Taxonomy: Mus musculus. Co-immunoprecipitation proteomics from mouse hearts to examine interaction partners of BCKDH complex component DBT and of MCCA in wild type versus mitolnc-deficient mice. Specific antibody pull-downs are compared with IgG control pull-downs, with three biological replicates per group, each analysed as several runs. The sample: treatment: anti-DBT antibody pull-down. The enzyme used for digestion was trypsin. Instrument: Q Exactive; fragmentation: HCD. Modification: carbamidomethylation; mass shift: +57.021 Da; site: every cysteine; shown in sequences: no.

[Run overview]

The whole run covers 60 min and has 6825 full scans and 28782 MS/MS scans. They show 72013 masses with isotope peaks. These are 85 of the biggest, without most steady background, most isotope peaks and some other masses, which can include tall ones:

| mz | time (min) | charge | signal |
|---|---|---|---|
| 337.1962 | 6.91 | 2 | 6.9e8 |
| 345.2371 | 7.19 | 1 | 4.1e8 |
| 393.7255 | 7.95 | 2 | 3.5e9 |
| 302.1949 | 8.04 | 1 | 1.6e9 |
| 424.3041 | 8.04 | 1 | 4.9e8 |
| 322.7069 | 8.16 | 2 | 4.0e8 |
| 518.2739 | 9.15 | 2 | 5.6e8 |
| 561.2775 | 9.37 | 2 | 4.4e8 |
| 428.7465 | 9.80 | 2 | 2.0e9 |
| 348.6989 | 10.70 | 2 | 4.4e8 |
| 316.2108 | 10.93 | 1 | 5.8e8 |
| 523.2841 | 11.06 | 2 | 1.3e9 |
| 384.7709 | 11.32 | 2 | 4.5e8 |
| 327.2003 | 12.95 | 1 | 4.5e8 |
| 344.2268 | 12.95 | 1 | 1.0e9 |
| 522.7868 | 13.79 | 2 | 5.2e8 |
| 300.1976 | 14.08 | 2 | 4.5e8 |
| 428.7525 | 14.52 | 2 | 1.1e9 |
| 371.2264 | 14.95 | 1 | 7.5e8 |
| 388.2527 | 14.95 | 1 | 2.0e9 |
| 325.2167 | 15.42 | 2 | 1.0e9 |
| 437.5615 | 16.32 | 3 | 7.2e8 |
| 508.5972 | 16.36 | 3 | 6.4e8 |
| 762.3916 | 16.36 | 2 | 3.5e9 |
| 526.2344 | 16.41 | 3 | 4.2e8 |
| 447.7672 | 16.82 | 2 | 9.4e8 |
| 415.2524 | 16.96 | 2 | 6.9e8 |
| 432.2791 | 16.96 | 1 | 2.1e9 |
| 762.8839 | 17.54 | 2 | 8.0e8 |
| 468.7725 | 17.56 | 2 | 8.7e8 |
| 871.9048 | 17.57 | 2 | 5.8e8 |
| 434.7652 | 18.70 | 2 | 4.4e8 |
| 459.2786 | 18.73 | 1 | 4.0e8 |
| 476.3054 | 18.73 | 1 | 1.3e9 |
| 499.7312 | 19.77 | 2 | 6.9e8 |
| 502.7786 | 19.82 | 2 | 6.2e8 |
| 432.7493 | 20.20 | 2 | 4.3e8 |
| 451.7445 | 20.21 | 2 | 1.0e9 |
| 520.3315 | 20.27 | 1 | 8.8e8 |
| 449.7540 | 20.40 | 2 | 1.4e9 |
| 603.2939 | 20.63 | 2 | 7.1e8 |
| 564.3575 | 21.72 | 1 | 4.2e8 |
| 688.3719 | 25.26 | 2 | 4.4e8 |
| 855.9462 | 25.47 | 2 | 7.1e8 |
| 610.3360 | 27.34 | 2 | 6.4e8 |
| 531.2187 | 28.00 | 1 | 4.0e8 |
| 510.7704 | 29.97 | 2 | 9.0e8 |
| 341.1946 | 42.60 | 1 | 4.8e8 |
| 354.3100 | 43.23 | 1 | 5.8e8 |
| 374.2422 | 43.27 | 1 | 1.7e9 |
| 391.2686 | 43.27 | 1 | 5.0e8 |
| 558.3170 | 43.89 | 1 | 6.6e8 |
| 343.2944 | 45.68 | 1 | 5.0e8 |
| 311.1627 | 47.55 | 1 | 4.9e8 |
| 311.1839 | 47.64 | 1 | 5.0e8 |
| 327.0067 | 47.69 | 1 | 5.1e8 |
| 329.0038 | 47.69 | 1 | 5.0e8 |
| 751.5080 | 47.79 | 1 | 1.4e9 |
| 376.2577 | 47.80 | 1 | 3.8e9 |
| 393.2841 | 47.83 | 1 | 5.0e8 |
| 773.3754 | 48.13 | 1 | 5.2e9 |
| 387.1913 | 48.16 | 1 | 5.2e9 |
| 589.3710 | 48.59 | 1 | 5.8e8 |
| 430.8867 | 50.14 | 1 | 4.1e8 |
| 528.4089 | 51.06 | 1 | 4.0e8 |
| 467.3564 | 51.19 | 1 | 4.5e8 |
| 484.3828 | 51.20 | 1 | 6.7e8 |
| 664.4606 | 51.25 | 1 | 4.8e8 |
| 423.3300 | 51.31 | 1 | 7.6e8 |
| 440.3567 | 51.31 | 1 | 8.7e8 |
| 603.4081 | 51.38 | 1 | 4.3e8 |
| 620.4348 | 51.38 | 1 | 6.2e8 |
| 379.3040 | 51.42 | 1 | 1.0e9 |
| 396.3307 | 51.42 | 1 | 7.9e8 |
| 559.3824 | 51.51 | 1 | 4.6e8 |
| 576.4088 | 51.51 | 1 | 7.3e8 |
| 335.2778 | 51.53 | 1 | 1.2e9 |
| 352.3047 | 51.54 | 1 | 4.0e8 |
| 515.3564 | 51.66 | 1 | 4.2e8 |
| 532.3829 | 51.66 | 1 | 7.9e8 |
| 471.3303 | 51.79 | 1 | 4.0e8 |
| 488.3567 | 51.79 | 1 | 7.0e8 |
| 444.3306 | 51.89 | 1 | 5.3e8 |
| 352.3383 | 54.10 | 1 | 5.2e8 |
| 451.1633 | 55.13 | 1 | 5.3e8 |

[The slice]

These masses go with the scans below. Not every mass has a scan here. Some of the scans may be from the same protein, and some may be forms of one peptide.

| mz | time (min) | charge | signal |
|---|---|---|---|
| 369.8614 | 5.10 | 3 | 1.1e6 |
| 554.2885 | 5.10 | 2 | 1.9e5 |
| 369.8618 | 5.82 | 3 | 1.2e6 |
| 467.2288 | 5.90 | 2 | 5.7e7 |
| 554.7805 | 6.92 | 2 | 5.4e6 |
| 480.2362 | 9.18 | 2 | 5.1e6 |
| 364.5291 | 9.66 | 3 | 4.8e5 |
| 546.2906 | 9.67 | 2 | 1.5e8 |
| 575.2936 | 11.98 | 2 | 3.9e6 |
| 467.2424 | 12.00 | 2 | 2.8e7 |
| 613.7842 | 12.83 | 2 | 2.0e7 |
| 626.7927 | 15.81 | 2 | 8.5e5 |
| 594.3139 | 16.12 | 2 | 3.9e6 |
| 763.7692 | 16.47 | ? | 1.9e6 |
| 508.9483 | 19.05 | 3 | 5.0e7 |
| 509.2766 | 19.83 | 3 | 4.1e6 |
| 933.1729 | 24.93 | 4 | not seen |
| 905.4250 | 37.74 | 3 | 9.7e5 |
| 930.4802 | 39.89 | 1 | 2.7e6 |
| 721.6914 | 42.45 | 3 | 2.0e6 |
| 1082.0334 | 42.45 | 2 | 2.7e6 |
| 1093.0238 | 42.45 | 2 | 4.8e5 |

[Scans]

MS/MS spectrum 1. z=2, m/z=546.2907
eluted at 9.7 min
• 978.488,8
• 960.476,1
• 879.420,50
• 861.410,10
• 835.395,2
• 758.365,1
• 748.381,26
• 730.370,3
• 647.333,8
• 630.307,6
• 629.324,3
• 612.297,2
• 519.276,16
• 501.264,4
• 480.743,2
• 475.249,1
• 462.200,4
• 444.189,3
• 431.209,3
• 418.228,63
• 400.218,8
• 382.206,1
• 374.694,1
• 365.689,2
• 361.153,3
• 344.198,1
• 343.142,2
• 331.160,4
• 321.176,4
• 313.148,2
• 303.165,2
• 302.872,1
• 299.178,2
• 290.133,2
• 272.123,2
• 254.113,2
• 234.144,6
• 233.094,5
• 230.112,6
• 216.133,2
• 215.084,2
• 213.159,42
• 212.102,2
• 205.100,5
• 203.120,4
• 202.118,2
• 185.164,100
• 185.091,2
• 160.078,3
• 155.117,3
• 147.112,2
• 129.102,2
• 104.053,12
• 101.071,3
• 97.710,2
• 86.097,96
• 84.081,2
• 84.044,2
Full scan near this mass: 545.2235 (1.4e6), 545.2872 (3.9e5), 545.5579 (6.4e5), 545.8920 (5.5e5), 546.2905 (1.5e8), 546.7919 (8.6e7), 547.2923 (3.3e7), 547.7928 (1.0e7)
Candidates:
1. IVMTQTPSSK, 0.99
Peak assignments: y1 at 147.112 | y2 at 234.144 | y3 at 321.176 | y4 at 418.228 | y5 at 519.276 | y6 at 647.333 | y7 at 748.381 | y7++ at 374.694 | y8 at 879.420 | y9 at 978.488 | b2 at 213.159 | b3 at 344.198 | y1-H2O at 129.102 | y2-H2O at 216.133 | y3-H2O at 303.165 | y4-H2O at 400.218 | y5-H2O at 501.264 | y6-H2O at 629.324 | y6-NH3 at 630.307 | y7-H2O at 730.370 | y7-H2O++ at 365.689 | y8-H2O at 861.410 | y8-H2O++ at 431.209 | y9-H2O at 960.476 | y9-H2O++ at 480.743 | a2 at 185.164 | int(PS) at 185.091 | int(TQ-CO) at 202.118 | int(MT-CO) at 205.100 | int(TQ-H2O) at 212.102 | int(MT-H2O) at 215.084 | int(TQ) at 230.112 | int(MT) at 233.094 | int(PSS-H2O) at 254.113 | int(PSS) at 272.123 | int(TQT-H2O) at 313.148 | int(TQT) at 331.160 | int(MTQ-H2O) at 343.142 | int(MTQ) at 361.153 | int(MTQT) at 462.200 | immonium Q-NH3 at 84.044 | immonium K-NH3 at 84.081 | immonium L/I at 86.097 | immonium Q at 101.071 | immonium M at 104.053

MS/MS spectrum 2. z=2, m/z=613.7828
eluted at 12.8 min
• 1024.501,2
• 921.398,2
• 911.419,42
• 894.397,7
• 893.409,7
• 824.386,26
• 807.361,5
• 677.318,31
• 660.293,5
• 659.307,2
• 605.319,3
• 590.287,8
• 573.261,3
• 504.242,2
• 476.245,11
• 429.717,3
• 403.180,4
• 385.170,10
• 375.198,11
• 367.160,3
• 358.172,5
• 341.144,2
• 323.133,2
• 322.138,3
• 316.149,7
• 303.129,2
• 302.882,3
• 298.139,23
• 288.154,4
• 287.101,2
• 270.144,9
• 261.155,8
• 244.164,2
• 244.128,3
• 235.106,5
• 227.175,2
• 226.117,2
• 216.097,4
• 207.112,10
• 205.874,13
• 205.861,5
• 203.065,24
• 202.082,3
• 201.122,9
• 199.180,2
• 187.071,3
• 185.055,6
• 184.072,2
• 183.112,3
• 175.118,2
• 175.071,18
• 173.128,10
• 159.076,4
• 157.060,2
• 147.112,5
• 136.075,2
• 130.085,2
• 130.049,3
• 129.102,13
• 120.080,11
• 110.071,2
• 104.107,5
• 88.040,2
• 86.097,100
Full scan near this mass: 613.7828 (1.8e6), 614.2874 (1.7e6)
Candidates:
1. DSLSFSNTNNK, 0.99
Source protein: Complement C1q subcomponent subunit A (C1qa, P98086)
Peak assignments: y1 at 147.112 | y2 at 261.155 | y3 at 375.198 | y4 at 476.245 | y5 at 590.287 | y6 at 677.318 | y7 at 824.386 | y8 at 911.419 | y9 at 1024.501 | b2 at 203.065 | b3 at 316.149 | b4 at 403.180 | y1-H2O at 129.102 | y1-NH3 at 130.085 | y2-NH3 at 244.128 | y3-NH3 at 358.172 | y5-NH3 at 573.261 | y6-H2O at 659.307 | y6-NH3 at 660.293 | y7-NH3 at 807.361 | y8-H2O at 893.409 | y8-NH3 at 894.397 | y9-NH3++ at 504.242 | b2-H2O at 185.055 | b3-H2O at 298.139 | b4-H2O at 385.170 | a1 at 88.040 | a2 at 175.071 | a3 at 288.154 | int(SL-CO) at 173.128 | int(SL-H2O) at 183.112 | int(SN-H2O) at 184.072 | int(SL) at 201.122 | int(SN) at 202.082 | int(SF-CO) at 207.112 | int(NT) at 216.097 | int(SF) at 235.106 | int(SNT) at 303.129 | int(SFS) at 322.138 | immonium L/I at 86.097 | immonium F at 120.080

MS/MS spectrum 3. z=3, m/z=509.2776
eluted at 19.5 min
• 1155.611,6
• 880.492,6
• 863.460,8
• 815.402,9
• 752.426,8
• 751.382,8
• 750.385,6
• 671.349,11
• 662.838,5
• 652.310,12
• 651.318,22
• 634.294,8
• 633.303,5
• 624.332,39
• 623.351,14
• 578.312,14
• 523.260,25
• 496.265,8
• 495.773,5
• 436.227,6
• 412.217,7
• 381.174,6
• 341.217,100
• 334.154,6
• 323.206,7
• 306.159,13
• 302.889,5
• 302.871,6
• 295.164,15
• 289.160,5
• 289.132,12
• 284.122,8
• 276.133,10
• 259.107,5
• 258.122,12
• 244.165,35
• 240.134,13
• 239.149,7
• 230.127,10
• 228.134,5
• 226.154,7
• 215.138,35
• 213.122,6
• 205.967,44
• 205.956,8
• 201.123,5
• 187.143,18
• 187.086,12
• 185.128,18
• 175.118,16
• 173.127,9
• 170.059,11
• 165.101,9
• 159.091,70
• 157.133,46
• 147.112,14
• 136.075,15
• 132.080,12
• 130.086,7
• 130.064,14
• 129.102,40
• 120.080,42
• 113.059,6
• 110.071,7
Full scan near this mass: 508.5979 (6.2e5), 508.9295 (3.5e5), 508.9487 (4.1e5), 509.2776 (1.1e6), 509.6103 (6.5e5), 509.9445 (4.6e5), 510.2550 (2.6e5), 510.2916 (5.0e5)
Candidates:
1. LAWFQQKPGQ(+0.98)PPK, 0.95
Peak assignments: y1 at 147.112 | y2 at 244.165 | y3 at 341.217 | y6 at 624.332 | y7 at 752.426 | y8 at 880.492 | y10 at 1155.611 | y10++ at 578.312 | y11++ at 671.349 | b2 at 185.128 | y1-H2O at 129.102 | y1-NH3 at 130.086 | y2-H2O at 226.154 | y3-H2O at 323.206 | y8-NH3 at 863.460 | y9-NH3++ at 496.265 | y11-NH3++ at 662.838 | a2 at 157.133 | int(AW-CO) at 230.127 | int(AW) at 258.122 | int(FQ) at 276.133 | int(PGQ(+0.98)) at 284.122 | int(WF-CO) at 306.159 | int(WF) at 334.154 | int(PGQ(+0.98)P) at 381.174 | int(KPGQ(+0.98)) at 412.217 | immonium F at 120.080 | immonium W at 159.091

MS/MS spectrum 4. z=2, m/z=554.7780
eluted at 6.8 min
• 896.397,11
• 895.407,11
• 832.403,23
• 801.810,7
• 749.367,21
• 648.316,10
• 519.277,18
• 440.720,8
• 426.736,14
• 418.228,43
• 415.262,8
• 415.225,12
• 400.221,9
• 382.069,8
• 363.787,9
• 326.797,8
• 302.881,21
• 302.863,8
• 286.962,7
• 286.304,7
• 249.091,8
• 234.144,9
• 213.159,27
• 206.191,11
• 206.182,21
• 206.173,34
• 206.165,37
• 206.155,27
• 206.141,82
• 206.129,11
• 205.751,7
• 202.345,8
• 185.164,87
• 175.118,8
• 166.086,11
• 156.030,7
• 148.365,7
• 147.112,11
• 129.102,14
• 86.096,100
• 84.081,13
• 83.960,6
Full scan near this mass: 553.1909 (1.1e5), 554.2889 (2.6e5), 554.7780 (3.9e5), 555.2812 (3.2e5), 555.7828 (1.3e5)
Relative to scan 1, the neutral mass is about 16.97 Da heavier. Shared peaks include that scan's b2, y1, y2, y4 and y5. Shifted by that mass: scan 1's y8 to 896.397.
Candidates:
1. IVM(+15.99)TQ(+0.98)TPSSK, 0.99
Peak assignments: y1 at 147.112 | y2 at 234.144 | y4 at 418.228 | y5 at 519.277 | y6 at 648.316 | y7 at 749.367 | y8 at 896.397 | b2 at 213.159 | y1-H2O at 129.102 | y4-H2O at 400.221 | y8-CH4SO at 832.403 | a2 at 185.164 | int(M(+15.99)T) at 249.091 | immonium K-NH3 at 84.081 | immonium L/I at 86.096

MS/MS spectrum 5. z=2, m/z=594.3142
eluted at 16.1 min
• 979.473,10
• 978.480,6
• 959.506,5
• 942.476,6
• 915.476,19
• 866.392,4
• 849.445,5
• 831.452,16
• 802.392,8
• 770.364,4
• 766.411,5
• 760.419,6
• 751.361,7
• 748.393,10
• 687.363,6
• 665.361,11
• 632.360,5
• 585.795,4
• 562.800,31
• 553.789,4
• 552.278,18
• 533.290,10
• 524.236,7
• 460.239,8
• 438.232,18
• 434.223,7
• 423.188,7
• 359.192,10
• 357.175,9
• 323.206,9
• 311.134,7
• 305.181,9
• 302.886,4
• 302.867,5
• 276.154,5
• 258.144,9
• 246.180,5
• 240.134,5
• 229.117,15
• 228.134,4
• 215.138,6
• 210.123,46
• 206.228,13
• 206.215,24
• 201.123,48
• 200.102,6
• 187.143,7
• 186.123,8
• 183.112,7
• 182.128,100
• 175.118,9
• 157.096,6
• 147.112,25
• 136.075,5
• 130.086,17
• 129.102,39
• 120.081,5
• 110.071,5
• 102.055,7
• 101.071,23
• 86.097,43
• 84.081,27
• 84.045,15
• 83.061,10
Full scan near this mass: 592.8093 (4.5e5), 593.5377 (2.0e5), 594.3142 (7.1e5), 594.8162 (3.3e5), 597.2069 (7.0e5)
Candidates:
1. DLQAQVVESAK, 0.99
Source protein: Immunoglobulin G-binding protein G (spg, P06654, Streptococcus sp.), a common contaminant
Peak assignments: y1 at 147.112 | y3 at 305.181 | y4 at 434.223 | y5 at 533.290 | y6 at 632.360 | y7 at 760.419 | y8 at 831.452 | y9 at 959.506 | b2 at 229.117 | b3 at 357.175 | y1-H2O at 129.102 | y1-NH3 at 130.086 | y5-H2O++ at 258.144 | y9-NH3 at 942.476 | a2 at 201.123 | precursor-NH3++ at 585.795 | immonium E-H2O at 84.045 | immonium K-NH3 at 84.081 | immonium L/I at 86.097 | immonium Q at 101.071 | immonium E at 102.055

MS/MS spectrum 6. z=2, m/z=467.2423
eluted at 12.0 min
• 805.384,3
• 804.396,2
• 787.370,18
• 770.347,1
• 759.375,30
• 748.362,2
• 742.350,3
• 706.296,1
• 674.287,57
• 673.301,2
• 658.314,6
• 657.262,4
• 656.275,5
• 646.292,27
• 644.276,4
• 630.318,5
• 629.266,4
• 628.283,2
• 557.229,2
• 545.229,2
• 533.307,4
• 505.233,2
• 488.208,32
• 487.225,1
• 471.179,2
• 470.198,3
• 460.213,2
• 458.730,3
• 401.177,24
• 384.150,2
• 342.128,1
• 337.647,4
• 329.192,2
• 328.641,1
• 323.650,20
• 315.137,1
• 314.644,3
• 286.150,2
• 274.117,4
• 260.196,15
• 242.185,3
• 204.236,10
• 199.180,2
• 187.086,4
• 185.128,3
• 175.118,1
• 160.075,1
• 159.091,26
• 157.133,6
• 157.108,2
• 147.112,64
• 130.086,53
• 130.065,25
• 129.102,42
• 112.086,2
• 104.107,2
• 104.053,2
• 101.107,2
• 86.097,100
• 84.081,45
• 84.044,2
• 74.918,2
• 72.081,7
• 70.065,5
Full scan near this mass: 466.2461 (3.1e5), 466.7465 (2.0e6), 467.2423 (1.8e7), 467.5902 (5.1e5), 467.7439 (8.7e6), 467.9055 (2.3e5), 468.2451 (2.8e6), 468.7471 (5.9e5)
Candidates:
1. REDSASLR, 0.65
2. none of these, 0.35
Source protein: Polycomb group protein ASXL1 (Asxl1, P59598), if the peptide is right
Peak assignments: y1 at 175.118 | y5 at 533.307 | b2 at 286.150 | b3 at 401.177 | b4 at 488.208 | y1-H2O at 157.108 | y6-H2O at 630.318 | b3-NH3 at 384.150 | b4-H2O at 470.198 | b4-NH3 at 471.179 | a4 at 460.213 | precursor-NH3++ at 458.730 | immonium E-H2O at 84.044 | immonium L/I at 86.097 | immonium R-NH3 at 112.086

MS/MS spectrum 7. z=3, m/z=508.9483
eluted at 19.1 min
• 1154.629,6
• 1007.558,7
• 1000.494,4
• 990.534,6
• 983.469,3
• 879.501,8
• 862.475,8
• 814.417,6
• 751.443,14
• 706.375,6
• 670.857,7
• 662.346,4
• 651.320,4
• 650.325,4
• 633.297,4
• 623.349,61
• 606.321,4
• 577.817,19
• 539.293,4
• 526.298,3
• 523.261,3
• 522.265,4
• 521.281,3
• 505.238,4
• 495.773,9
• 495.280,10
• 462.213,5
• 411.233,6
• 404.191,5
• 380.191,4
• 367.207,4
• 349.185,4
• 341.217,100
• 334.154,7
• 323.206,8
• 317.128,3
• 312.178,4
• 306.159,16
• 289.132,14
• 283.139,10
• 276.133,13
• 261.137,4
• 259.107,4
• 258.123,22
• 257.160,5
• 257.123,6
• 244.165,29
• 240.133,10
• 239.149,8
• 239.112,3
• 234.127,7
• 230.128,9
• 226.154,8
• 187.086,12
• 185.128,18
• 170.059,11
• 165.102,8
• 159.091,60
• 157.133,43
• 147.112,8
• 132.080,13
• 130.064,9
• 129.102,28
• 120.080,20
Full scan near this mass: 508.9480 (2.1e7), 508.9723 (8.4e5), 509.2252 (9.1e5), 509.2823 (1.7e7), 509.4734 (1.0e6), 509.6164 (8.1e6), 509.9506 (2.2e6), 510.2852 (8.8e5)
Relative to scan 3, the neutral mass is about 0.99 Da lighter. Recurring here: scan 3's b2, y1, y2 and y3. Shifted by that mass, divided by the ion's charge: that scan's y6 to 623.349, y7 to 751.443, y8 to 879.501, y10 to 1154.629, y10++ to 577.817.
Candidates:
1. LAWFQQKPGQPPK, 0.99
Peak assignments: y1 at 147.112 | y2 at 244.165 | y3 at 341.217 | y5 at 526.298 | y6 at 623.349 | y6++ at 312.178 | y7 at 751.443 | y8 at 879.501 | y9 at 1007.558 | y10 at 1154.629 | y10++ at 577.817 | y11++ at 670.857 | y12++ at 706.375 | b2 at 185.128 | y1-H2O at 129.102 | y2-H2O at 226.154 | y3-H2O at 323.206 | y6-NH3 at 606.321 | y8-NH3 at 862.475 | y9-NH3 at 990.534 | y9-NH3++ at 495.773 | y11-NH3++ at 662.346 | a2 at 157.133 | int(AW-CO) at 230.128 | int(QQ) at 257.123 | int(QK) at 257.160 | int(AW) at 258.123 | int(FQ) at 276.133 | int(PGQ) at 283.139 | int(WF-CO) at 306.159 | int(WF) at 334.154 | int(PGQP) at 380.191 | int(FQQ) at 404.191 | int(QKPG) at 411.233 | int(WFQ) at 462.213 | immonium F at 120.080 | immonium W at 159.091

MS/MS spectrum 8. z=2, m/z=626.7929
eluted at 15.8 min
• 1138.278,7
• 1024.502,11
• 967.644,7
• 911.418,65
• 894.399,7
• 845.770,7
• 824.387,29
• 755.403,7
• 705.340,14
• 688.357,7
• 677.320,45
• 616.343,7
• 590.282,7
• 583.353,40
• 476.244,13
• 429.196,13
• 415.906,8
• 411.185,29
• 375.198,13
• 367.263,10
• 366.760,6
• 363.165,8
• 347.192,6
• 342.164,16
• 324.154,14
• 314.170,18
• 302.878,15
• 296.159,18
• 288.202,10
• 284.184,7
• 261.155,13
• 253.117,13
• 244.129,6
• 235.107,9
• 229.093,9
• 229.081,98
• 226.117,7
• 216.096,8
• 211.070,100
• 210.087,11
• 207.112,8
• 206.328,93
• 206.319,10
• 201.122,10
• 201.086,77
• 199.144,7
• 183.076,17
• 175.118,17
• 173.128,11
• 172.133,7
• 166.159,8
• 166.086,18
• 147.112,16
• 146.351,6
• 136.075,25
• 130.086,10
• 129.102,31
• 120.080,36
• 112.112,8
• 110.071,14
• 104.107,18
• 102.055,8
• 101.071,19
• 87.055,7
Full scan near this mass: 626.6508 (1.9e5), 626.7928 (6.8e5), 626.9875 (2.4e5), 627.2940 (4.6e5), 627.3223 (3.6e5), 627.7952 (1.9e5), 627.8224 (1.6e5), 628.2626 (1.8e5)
Relative to scan 2, the neutral mass is about 26.02 Da heavier. The peaks in common include that scan's y2, y3, y4, y5, y6, y7, y8 and y9. Moved by the same mass: scan 2's b2 to 229.081, b3 to 342.164, b4 to 429.196.
Candidates:
1. (+26.02)-DSLSFSNTNNK, 0.90
Source protein: Complement C1q subcomponent subunit A (C1qa, P98086)
Peak assignments: y1 at 147.112 | y2 at 261.155 | y3 at 375.198 | y4 at 476.244 | y5 at 590.282 | y6 at 677.320 | y7 at 824.387 | y8 at 911.418 | y9 at 1024.502 | b2 at 229.081 | b3 at 342.164 | b4 at 429.196 | y1-H2O at 129.102 | y1-NH3 at 130.086 | y2-NH3 at 244.129 | y8-NH3 at 894.399 | b2-H2O at 211.070 | b3-H2O at 324.154 | b4-H2O at 411.185 | a2 at 201.086 | a3 at 314.170 | int(SL-CO) at 173.128 | int(SL) at 201.122 | int(SF-CO) at 207.112 | int(NT) at 216.096 | int(NN) at 229.093 | int(SF) at 235.107 | immonium N at 87.055 | immonium F at 120.080

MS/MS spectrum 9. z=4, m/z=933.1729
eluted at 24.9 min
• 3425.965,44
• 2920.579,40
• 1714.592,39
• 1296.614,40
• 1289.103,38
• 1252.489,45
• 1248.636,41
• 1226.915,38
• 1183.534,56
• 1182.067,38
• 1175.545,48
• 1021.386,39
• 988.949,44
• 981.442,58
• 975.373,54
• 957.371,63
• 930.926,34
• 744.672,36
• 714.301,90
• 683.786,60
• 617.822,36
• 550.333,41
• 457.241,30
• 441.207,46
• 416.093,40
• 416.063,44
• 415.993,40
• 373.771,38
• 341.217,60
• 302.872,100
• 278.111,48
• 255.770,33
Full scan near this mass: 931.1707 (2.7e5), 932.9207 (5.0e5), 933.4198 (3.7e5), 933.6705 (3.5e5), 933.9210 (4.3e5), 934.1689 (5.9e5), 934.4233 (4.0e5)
Candidates:
1. TPQNSADCTYNLSSTLTLTSTQYNSH(+15.99)KEYTCK, 0.35
2. none of these, 0.65
Peak assignments: y7 at 981.442 | y16++ at 988.949 | y22++ at 1296.614 | b4 at 441.207 | b7 at 714.301 | b9 at 975.373 | b11 at 1252.489 | b9-H2O at 957.371

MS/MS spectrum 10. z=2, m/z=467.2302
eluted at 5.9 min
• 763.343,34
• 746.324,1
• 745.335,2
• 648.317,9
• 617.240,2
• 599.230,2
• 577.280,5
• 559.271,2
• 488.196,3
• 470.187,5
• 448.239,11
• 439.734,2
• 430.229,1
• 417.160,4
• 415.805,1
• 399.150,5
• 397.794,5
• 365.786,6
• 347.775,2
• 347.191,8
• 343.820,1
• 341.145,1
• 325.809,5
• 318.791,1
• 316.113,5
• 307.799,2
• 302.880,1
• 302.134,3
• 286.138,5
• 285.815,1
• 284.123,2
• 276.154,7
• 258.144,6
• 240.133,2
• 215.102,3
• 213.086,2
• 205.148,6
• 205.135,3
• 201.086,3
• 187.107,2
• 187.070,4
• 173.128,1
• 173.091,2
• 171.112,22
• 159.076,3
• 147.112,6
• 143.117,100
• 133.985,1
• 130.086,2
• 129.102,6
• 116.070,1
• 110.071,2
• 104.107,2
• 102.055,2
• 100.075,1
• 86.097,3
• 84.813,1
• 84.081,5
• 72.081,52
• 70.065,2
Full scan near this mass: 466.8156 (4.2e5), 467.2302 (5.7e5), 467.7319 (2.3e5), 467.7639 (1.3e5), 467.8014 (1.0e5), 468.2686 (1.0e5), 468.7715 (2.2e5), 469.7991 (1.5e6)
Candidates:
1. AVDAETAEK, 0.99
Source protein: Immunoglobulin G-binding protein G (spg, P06654, Streptococcus sp.), a common contaminant
Peak assignments: y1 at 147.112 | y2 at 276.154 | y3 at 347.191 | y4 at 448.239 | y5 at 577.280 | y6 at 648.317 | y7 at 763.343 | b2 at 171.112 | b3 at 286.138 | y1-H2O at 129.102 | y1-NH3 at 130.086 | y4-H2O at 430.229 | y5-H2O at 559.271 | y7-H2O at 745.335 | y7-NH3 at 746.324 | a2 at 143.117 | a3 at 258.144 | int(DA-CO) at 159.076 | int(TA) at 173.091 | int(DA) at 187.070 | int(VD-CO) at 187.107 | int(AE) at 201.086 | int(VD) at 215.102 | int(AET-H2O) at 284.123 | int(AET) at 302.134 | int(DAE) at 316.113 | int(DAET) at 417.160 | immonium V at 72.081 | immonium K-NH3 at 84.081 | immonium E at 102.055

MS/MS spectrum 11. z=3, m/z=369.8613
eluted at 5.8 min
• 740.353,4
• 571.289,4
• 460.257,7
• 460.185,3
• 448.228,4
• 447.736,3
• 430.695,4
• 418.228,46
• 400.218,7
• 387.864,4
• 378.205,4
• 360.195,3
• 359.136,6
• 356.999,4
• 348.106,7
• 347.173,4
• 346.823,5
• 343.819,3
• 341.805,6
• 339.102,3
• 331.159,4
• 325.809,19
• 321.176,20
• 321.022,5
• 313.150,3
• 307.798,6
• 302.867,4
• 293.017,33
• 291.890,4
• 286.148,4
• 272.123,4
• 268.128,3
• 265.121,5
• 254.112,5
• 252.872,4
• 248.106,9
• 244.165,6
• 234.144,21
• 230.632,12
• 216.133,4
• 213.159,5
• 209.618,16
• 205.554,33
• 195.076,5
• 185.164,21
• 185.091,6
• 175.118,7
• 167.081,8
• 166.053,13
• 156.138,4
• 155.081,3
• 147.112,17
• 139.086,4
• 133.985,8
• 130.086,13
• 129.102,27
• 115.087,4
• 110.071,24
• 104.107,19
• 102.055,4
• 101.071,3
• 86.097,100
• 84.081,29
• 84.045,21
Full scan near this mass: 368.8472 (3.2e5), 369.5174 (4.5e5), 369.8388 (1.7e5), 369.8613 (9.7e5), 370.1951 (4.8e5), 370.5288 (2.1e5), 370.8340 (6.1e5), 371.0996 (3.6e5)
Relative to scan 4, the neutral mass is about 0.98 Da lighter. Recurring here: that scan's b2, y1, y2 and y4.
Candidates:
1. IVM(+15.99)TQTPSSK, 0.99
Peak assignments: y1 at 147.112 | y2 at 234.144 | y3 at 321.176 | y4 at 418.228 | y4++ at 209.618 | b2 at 213.159 | b3 at 360.195 | y1-H2O at 129.102 | y1-NH3 at 130.086 | y2-H2O at 216.133 | y4-H2O at 400.218 | b5-H2O at 571.289 | a2 at 185.164 | int(PSS-H2O) at 254.112 | int(PSS) at 272.123 | int(TQT-H2O) at 313.150 | int(TQT) at 331.159 | immonium Q-NH3 at 84.045 | immonium K-NH3 at 84.081 | immonium L/I at 86.097 | immonium Q at 101.071

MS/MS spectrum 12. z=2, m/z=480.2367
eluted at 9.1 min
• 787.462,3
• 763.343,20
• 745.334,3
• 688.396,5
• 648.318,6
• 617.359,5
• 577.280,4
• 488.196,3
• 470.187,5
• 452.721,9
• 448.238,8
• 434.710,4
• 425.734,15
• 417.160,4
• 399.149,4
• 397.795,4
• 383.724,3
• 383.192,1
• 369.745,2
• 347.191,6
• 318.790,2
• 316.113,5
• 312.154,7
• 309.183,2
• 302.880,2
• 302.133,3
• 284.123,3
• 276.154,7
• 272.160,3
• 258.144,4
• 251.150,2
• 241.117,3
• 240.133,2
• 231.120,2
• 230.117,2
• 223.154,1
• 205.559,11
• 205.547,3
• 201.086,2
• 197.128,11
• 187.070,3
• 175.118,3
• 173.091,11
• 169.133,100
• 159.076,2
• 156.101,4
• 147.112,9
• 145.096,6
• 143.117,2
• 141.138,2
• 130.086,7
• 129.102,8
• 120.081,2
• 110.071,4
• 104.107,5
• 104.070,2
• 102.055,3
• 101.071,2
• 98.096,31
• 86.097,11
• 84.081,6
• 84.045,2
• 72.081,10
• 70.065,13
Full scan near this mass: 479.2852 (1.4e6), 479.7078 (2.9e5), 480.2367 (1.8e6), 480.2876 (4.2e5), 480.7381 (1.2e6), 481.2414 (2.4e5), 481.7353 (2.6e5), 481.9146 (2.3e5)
Compared with scan 10, the neutral mass is about 26.01 Da heavier. Recurring here: scan 10's y1, y2, y3, y4, y5, y6 and y7. Moved by the same mass: scan 10's b2 to 197.128, b3 to 312.154.
Candidates:
1. (+26.02)-AVDAETAEK, 0.85
2. none of these, 0.15
Source protein: Immunoglobulin G-binding protein G (spg, P06654, Streptococcus sp.), a common contaminant
Peak assignments: y1 at 147.112 | y2 at 276.154 | y3 at 347.191 | y4 at 448.238 | y5 at 577.280 | y6 at 648.318 | y7 at 763.343 | b2 at 197.128 | b3 at 312.154 | b4 at 383.192 | y1-H2O at 129.102 | y1-NH3 at 130.086 | y2-H2O at 258.144 | y7-H2O at 745.334 | a1 at 70.065 | a2 at 169.133 | int(TA-CO) at 145.096 | int(DA-CO) at 159.076 | int(TA) at 173.091 | int(DA) at 187.070 | int(AE) at 201.086 | int(AET-H2O) at 284.123 | int(AET) at 302.133 | int(DAE) at 316.113 | int(DAET) at 417.160 | immonium V at 72.081 | immonium E-H2O at 84.045 | immonium K-NH3 at 84.081 | immonium E at 102.055

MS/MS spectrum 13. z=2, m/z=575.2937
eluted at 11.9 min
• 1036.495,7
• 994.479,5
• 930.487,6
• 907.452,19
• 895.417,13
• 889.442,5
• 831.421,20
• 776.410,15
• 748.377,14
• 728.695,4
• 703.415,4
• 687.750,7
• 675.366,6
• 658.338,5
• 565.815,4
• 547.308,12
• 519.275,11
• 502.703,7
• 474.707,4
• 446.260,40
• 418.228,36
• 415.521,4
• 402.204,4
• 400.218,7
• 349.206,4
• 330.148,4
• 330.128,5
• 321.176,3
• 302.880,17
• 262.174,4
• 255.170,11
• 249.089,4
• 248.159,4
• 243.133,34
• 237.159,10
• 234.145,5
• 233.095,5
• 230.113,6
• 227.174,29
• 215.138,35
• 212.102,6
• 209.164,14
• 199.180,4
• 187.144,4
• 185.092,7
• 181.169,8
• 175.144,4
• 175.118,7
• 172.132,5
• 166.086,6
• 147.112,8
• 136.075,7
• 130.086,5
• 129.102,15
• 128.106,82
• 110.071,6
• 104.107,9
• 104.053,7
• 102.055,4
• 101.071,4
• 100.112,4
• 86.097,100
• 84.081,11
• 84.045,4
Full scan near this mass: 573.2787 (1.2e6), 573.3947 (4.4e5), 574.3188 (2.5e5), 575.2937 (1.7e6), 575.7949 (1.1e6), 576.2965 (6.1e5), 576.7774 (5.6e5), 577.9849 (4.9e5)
Relative to scan 11, the neutral mass is about 42.01 Da heavier. Recurring here: scan 11's y1, y2, y3 and y4. Moved by the same mass: scan 11's b2 to 255.170, b3 to 402.204.
Candidates:
1. (+42.01)-IVM(+15.99)TQTPSSK, 0.99
Peak assignments: y1 at 147.112 | y2 at 234.145 | y3 at 321.176 | y4 at 418.228 | y5 at 519.275 | y7 at 748.377 | y8 at 895.417 | y9 at 994.479 | b2 at 255.170 | b3 at 402.204 | y1-H2O at 129.102 | y1-NH3 at 130.086 | y4-H2O at 400.218 | y8-CH4SO at 831.421 | y9-CH4SO at 930.487 | b2-H2O at 237.159 | a1 at 128.106 | a2 at 227.174 | int(PS) at 185.092 | int(TQ-H2O) at 212.102 | int(TQ) at 230.113 | int(M(+15.99)T) at 249.089 | immonium Q-NH3 at 84.045 | immonium K-NH3 at 84.081 | immonium L/I at 86.097 | immonium Q at 101.071 | immonium M at 104.053

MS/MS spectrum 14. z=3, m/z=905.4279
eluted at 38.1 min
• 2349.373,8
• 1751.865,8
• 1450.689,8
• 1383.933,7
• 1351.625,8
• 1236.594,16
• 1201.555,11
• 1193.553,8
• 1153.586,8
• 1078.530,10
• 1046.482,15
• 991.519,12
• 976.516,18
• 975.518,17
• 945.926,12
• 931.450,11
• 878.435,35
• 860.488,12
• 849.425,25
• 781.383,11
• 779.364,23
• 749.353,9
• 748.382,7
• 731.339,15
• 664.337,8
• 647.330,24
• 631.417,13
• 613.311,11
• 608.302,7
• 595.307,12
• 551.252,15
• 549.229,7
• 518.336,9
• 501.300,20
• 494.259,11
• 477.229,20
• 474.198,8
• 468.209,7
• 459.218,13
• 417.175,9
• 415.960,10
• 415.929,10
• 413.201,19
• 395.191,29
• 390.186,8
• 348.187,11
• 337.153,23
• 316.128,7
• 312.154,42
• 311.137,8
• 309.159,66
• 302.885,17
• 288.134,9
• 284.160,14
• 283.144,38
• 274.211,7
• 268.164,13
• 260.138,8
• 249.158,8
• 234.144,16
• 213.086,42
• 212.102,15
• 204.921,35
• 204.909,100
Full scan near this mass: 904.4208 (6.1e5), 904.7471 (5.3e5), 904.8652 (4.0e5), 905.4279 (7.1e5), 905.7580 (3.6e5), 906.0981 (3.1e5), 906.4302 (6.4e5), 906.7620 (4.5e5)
Candidates:
1. (+26.02)-YFPDVTVTWEVDGTTQTTGIENSK, 0.80
2. none of these, 0.20
Peak assignments: y2 at 234.144 | y3 at 348.187 | y4 at 477.229 | y6 at 647.330 | y7 at 748.382 | y8 at 849.425 | y10 at 1078.530 | y12 at 1236.594 | y13 at 1351.625 | y14 at 1450.689 | b2 at 337.153 | b4 at 549.229 | b6 at 749.353 | y4-H2O at 459.218 | b6-H2O at 731.339 | b8-H2O at 931.450 | a2 at 309.159 | int(PDV) at 312.154 | int(PDVT) at 413.201 | int(TWE) at 417.175 | int(PDVTVT) at 613.311

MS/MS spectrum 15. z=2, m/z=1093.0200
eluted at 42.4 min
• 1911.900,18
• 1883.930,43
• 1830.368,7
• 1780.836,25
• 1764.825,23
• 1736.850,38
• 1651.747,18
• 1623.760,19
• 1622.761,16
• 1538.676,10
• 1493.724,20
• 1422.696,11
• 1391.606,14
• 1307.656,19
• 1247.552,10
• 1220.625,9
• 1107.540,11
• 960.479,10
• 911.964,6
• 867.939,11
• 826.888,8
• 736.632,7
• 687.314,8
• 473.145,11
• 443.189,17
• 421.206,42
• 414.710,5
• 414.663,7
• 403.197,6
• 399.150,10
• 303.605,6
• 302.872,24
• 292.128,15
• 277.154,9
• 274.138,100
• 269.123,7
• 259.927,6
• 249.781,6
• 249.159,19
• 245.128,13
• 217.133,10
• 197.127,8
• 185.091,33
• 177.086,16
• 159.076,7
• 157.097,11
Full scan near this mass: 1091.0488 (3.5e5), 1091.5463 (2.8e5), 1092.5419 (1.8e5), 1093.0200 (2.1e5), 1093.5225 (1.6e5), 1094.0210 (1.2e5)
Candidates: unassigned

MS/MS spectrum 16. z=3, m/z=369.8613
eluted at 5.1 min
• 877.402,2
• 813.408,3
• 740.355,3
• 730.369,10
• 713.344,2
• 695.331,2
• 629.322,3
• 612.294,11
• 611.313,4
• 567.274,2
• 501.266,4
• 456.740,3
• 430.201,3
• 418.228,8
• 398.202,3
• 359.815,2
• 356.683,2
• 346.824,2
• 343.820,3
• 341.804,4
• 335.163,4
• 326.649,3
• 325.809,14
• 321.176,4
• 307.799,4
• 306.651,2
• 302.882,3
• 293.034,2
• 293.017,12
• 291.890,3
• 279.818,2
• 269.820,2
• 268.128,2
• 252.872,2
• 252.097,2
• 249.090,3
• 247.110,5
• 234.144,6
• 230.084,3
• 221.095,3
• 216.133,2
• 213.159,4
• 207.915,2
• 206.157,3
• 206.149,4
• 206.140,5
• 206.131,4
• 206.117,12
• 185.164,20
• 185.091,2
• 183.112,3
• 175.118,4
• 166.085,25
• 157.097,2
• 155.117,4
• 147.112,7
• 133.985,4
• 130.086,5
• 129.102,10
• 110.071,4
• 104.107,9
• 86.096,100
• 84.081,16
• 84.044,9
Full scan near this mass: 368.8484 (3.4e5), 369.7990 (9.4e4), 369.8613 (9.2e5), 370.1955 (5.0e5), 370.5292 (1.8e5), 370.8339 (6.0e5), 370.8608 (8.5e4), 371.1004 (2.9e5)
The same precursor as scan 11. Shared peaks include that scan's b2, y1, y2, y3 and y4.
Candidates:
1. IVM(+15.99)TQTPSSK, 0.99
Peak assignments: y1 at 147.112 | y2 at 234.144 | y3 at 321.176 | y4 at 418.228 | b2 at 213.159 | y1-H2O at 129.102 | y1-NH3 at 130.086 | y2-H2O at 216.133 | y5-H2O at 501.266 | y6-H2O at 629.322 | y7-H2O at 730.369 | y8-H2O at 877.402 | a2 at 185.164 | int(PS-CO) at 157.097 | int(PS) at 185.091 | int(M(+15.99)T-CO) at 221.095 | int(VM(+15.99)) at 247.110 | int(M(+15.99)T) at 249.090 | immonium Q-NH3 at 84.044 | immonium K-NH3 at 84.081 | immonium L/I at 86.096

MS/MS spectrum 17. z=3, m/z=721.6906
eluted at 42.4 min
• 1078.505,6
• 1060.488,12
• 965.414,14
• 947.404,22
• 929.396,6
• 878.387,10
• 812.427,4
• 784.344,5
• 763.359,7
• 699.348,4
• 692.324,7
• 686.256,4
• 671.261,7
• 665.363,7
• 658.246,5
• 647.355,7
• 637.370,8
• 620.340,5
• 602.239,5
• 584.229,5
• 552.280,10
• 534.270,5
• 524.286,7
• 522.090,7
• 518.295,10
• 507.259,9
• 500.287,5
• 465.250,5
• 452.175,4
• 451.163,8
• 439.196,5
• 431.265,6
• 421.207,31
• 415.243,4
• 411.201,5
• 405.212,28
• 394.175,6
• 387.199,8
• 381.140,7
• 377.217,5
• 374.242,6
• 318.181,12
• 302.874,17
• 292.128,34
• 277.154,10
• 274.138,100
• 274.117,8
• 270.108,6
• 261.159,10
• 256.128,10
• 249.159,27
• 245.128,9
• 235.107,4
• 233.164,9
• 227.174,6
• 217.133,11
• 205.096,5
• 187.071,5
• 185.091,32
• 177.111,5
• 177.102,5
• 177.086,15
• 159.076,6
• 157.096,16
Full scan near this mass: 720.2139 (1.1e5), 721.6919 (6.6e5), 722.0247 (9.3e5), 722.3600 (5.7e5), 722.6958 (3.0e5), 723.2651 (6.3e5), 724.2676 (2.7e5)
Candidates:
1. IYQGTEADSIFSGFLIFPSA, 0.99
Source protein: Complement C1q subcomponent subunit A (C1qa, P98086)
Peak assignments: y2 at 177.086 | y3 at 274.138 | y4 at 421.207 | b2 at 277.154 | b3 at 405.212 | b6 at 692.324 | b7 at 763.359 | b8 at 878.387 | b9 at 965.414 | b10 at 1078.505 | y2-H2O at 159.076 | y3-H2O at 256.128 | b3-H2O at 387.199 | b9-H2O at 947.404 | b10-H2O at 1060.488 | a2 at 249.159 | a3 at 377.217 | int(PS-CO) at 157.096 | int(GF-CO) at 177.102 | int(PS) at 185.091 | int(AD) at 187.071 | int(GF) at 205.096 | int(FP-CO) at 217.133 | int(LI) at 227.174 | int(IF-CO) at 233.164 | int(FS) at 235.107 | int(FP) at 245.128 | int(IF) at 261.159 | int(YQ) at 292.128 | int(GFL) at 318.181 | int(FLI) at 374.242 | int(GFLI) at 431.265 | int(FSGF) at 439.196

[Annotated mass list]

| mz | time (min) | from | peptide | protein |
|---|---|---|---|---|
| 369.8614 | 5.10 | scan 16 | IVM(+15.99)TQTPSSK | - |
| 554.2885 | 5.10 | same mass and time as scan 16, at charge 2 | IVM(+15.99)TQTPSSK | - |
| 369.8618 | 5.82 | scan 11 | IVM(+15.99)TQTPSSK | - |
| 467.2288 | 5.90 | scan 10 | AVDAETAEK | spg of Streptococcus sp., a contaminant |
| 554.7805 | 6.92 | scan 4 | IVM(+15.99)TQ(+0.98)TPSSK | - |
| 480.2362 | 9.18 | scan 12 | (+26.02)-AVDAETAEK | spg of Streptococcus sp., a contaminant |
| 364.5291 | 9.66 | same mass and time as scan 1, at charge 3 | IVMTQTPSSK | - |
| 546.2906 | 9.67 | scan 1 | IVMTQTPSSK | - |
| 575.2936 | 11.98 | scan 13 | (+42.01)-IVM(+15.99)TQTPSSK | - |
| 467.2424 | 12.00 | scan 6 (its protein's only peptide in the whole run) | REDSASLR (uncertain) | Asxl1, if the peptide is right (rests on one peptide) |
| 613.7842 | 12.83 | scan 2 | DSLSFSNTNNK | C1qa |
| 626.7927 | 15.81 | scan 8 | (+26.02)-DSLSFSNTNNK | C1qa |
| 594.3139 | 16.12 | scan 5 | DLQAQVVESAK | spg of Streptococcus sp., a contaminant |
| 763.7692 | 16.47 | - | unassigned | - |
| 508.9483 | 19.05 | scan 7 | LAWFQQKPGQPPK | - |
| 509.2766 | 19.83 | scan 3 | LAWFQQKPGQ(+0.98)PPK | - |
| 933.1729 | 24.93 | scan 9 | TPQNSADCTYNLSSTLTLTSTQYNSH(+15.99)KEYTCK (only a guess) | - |
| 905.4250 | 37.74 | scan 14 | (+26.02)-YFPDVTVTWEVDGTTQTTGIENSK (uncertain) | - |
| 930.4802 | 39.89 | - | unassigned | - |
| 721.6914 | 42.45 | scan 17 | IYQGTEADSIFSGFLIFPSA | C1qa |
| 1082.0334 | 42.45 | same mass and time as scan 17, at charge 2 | IYQGTEADSIFSGFLIFPSA | C1qa |
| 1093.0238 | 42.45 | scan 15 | unassigned | - |

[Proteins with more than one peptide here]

- Scans 2, 8 and 17: 2 peptides of Complement C1q subcomponent subunit A (C1qa, P98086). These scans cover residues 185-195 and 226-245 of its 245 residues.
- Scans 5, 10 and 12: 2 peptides of Immunoglobulin G-binding protein G (spg, P06654, Streptococcus sp.), a common contaminant. These scans cover residues 139-149 and 316-324 of its 448 residues.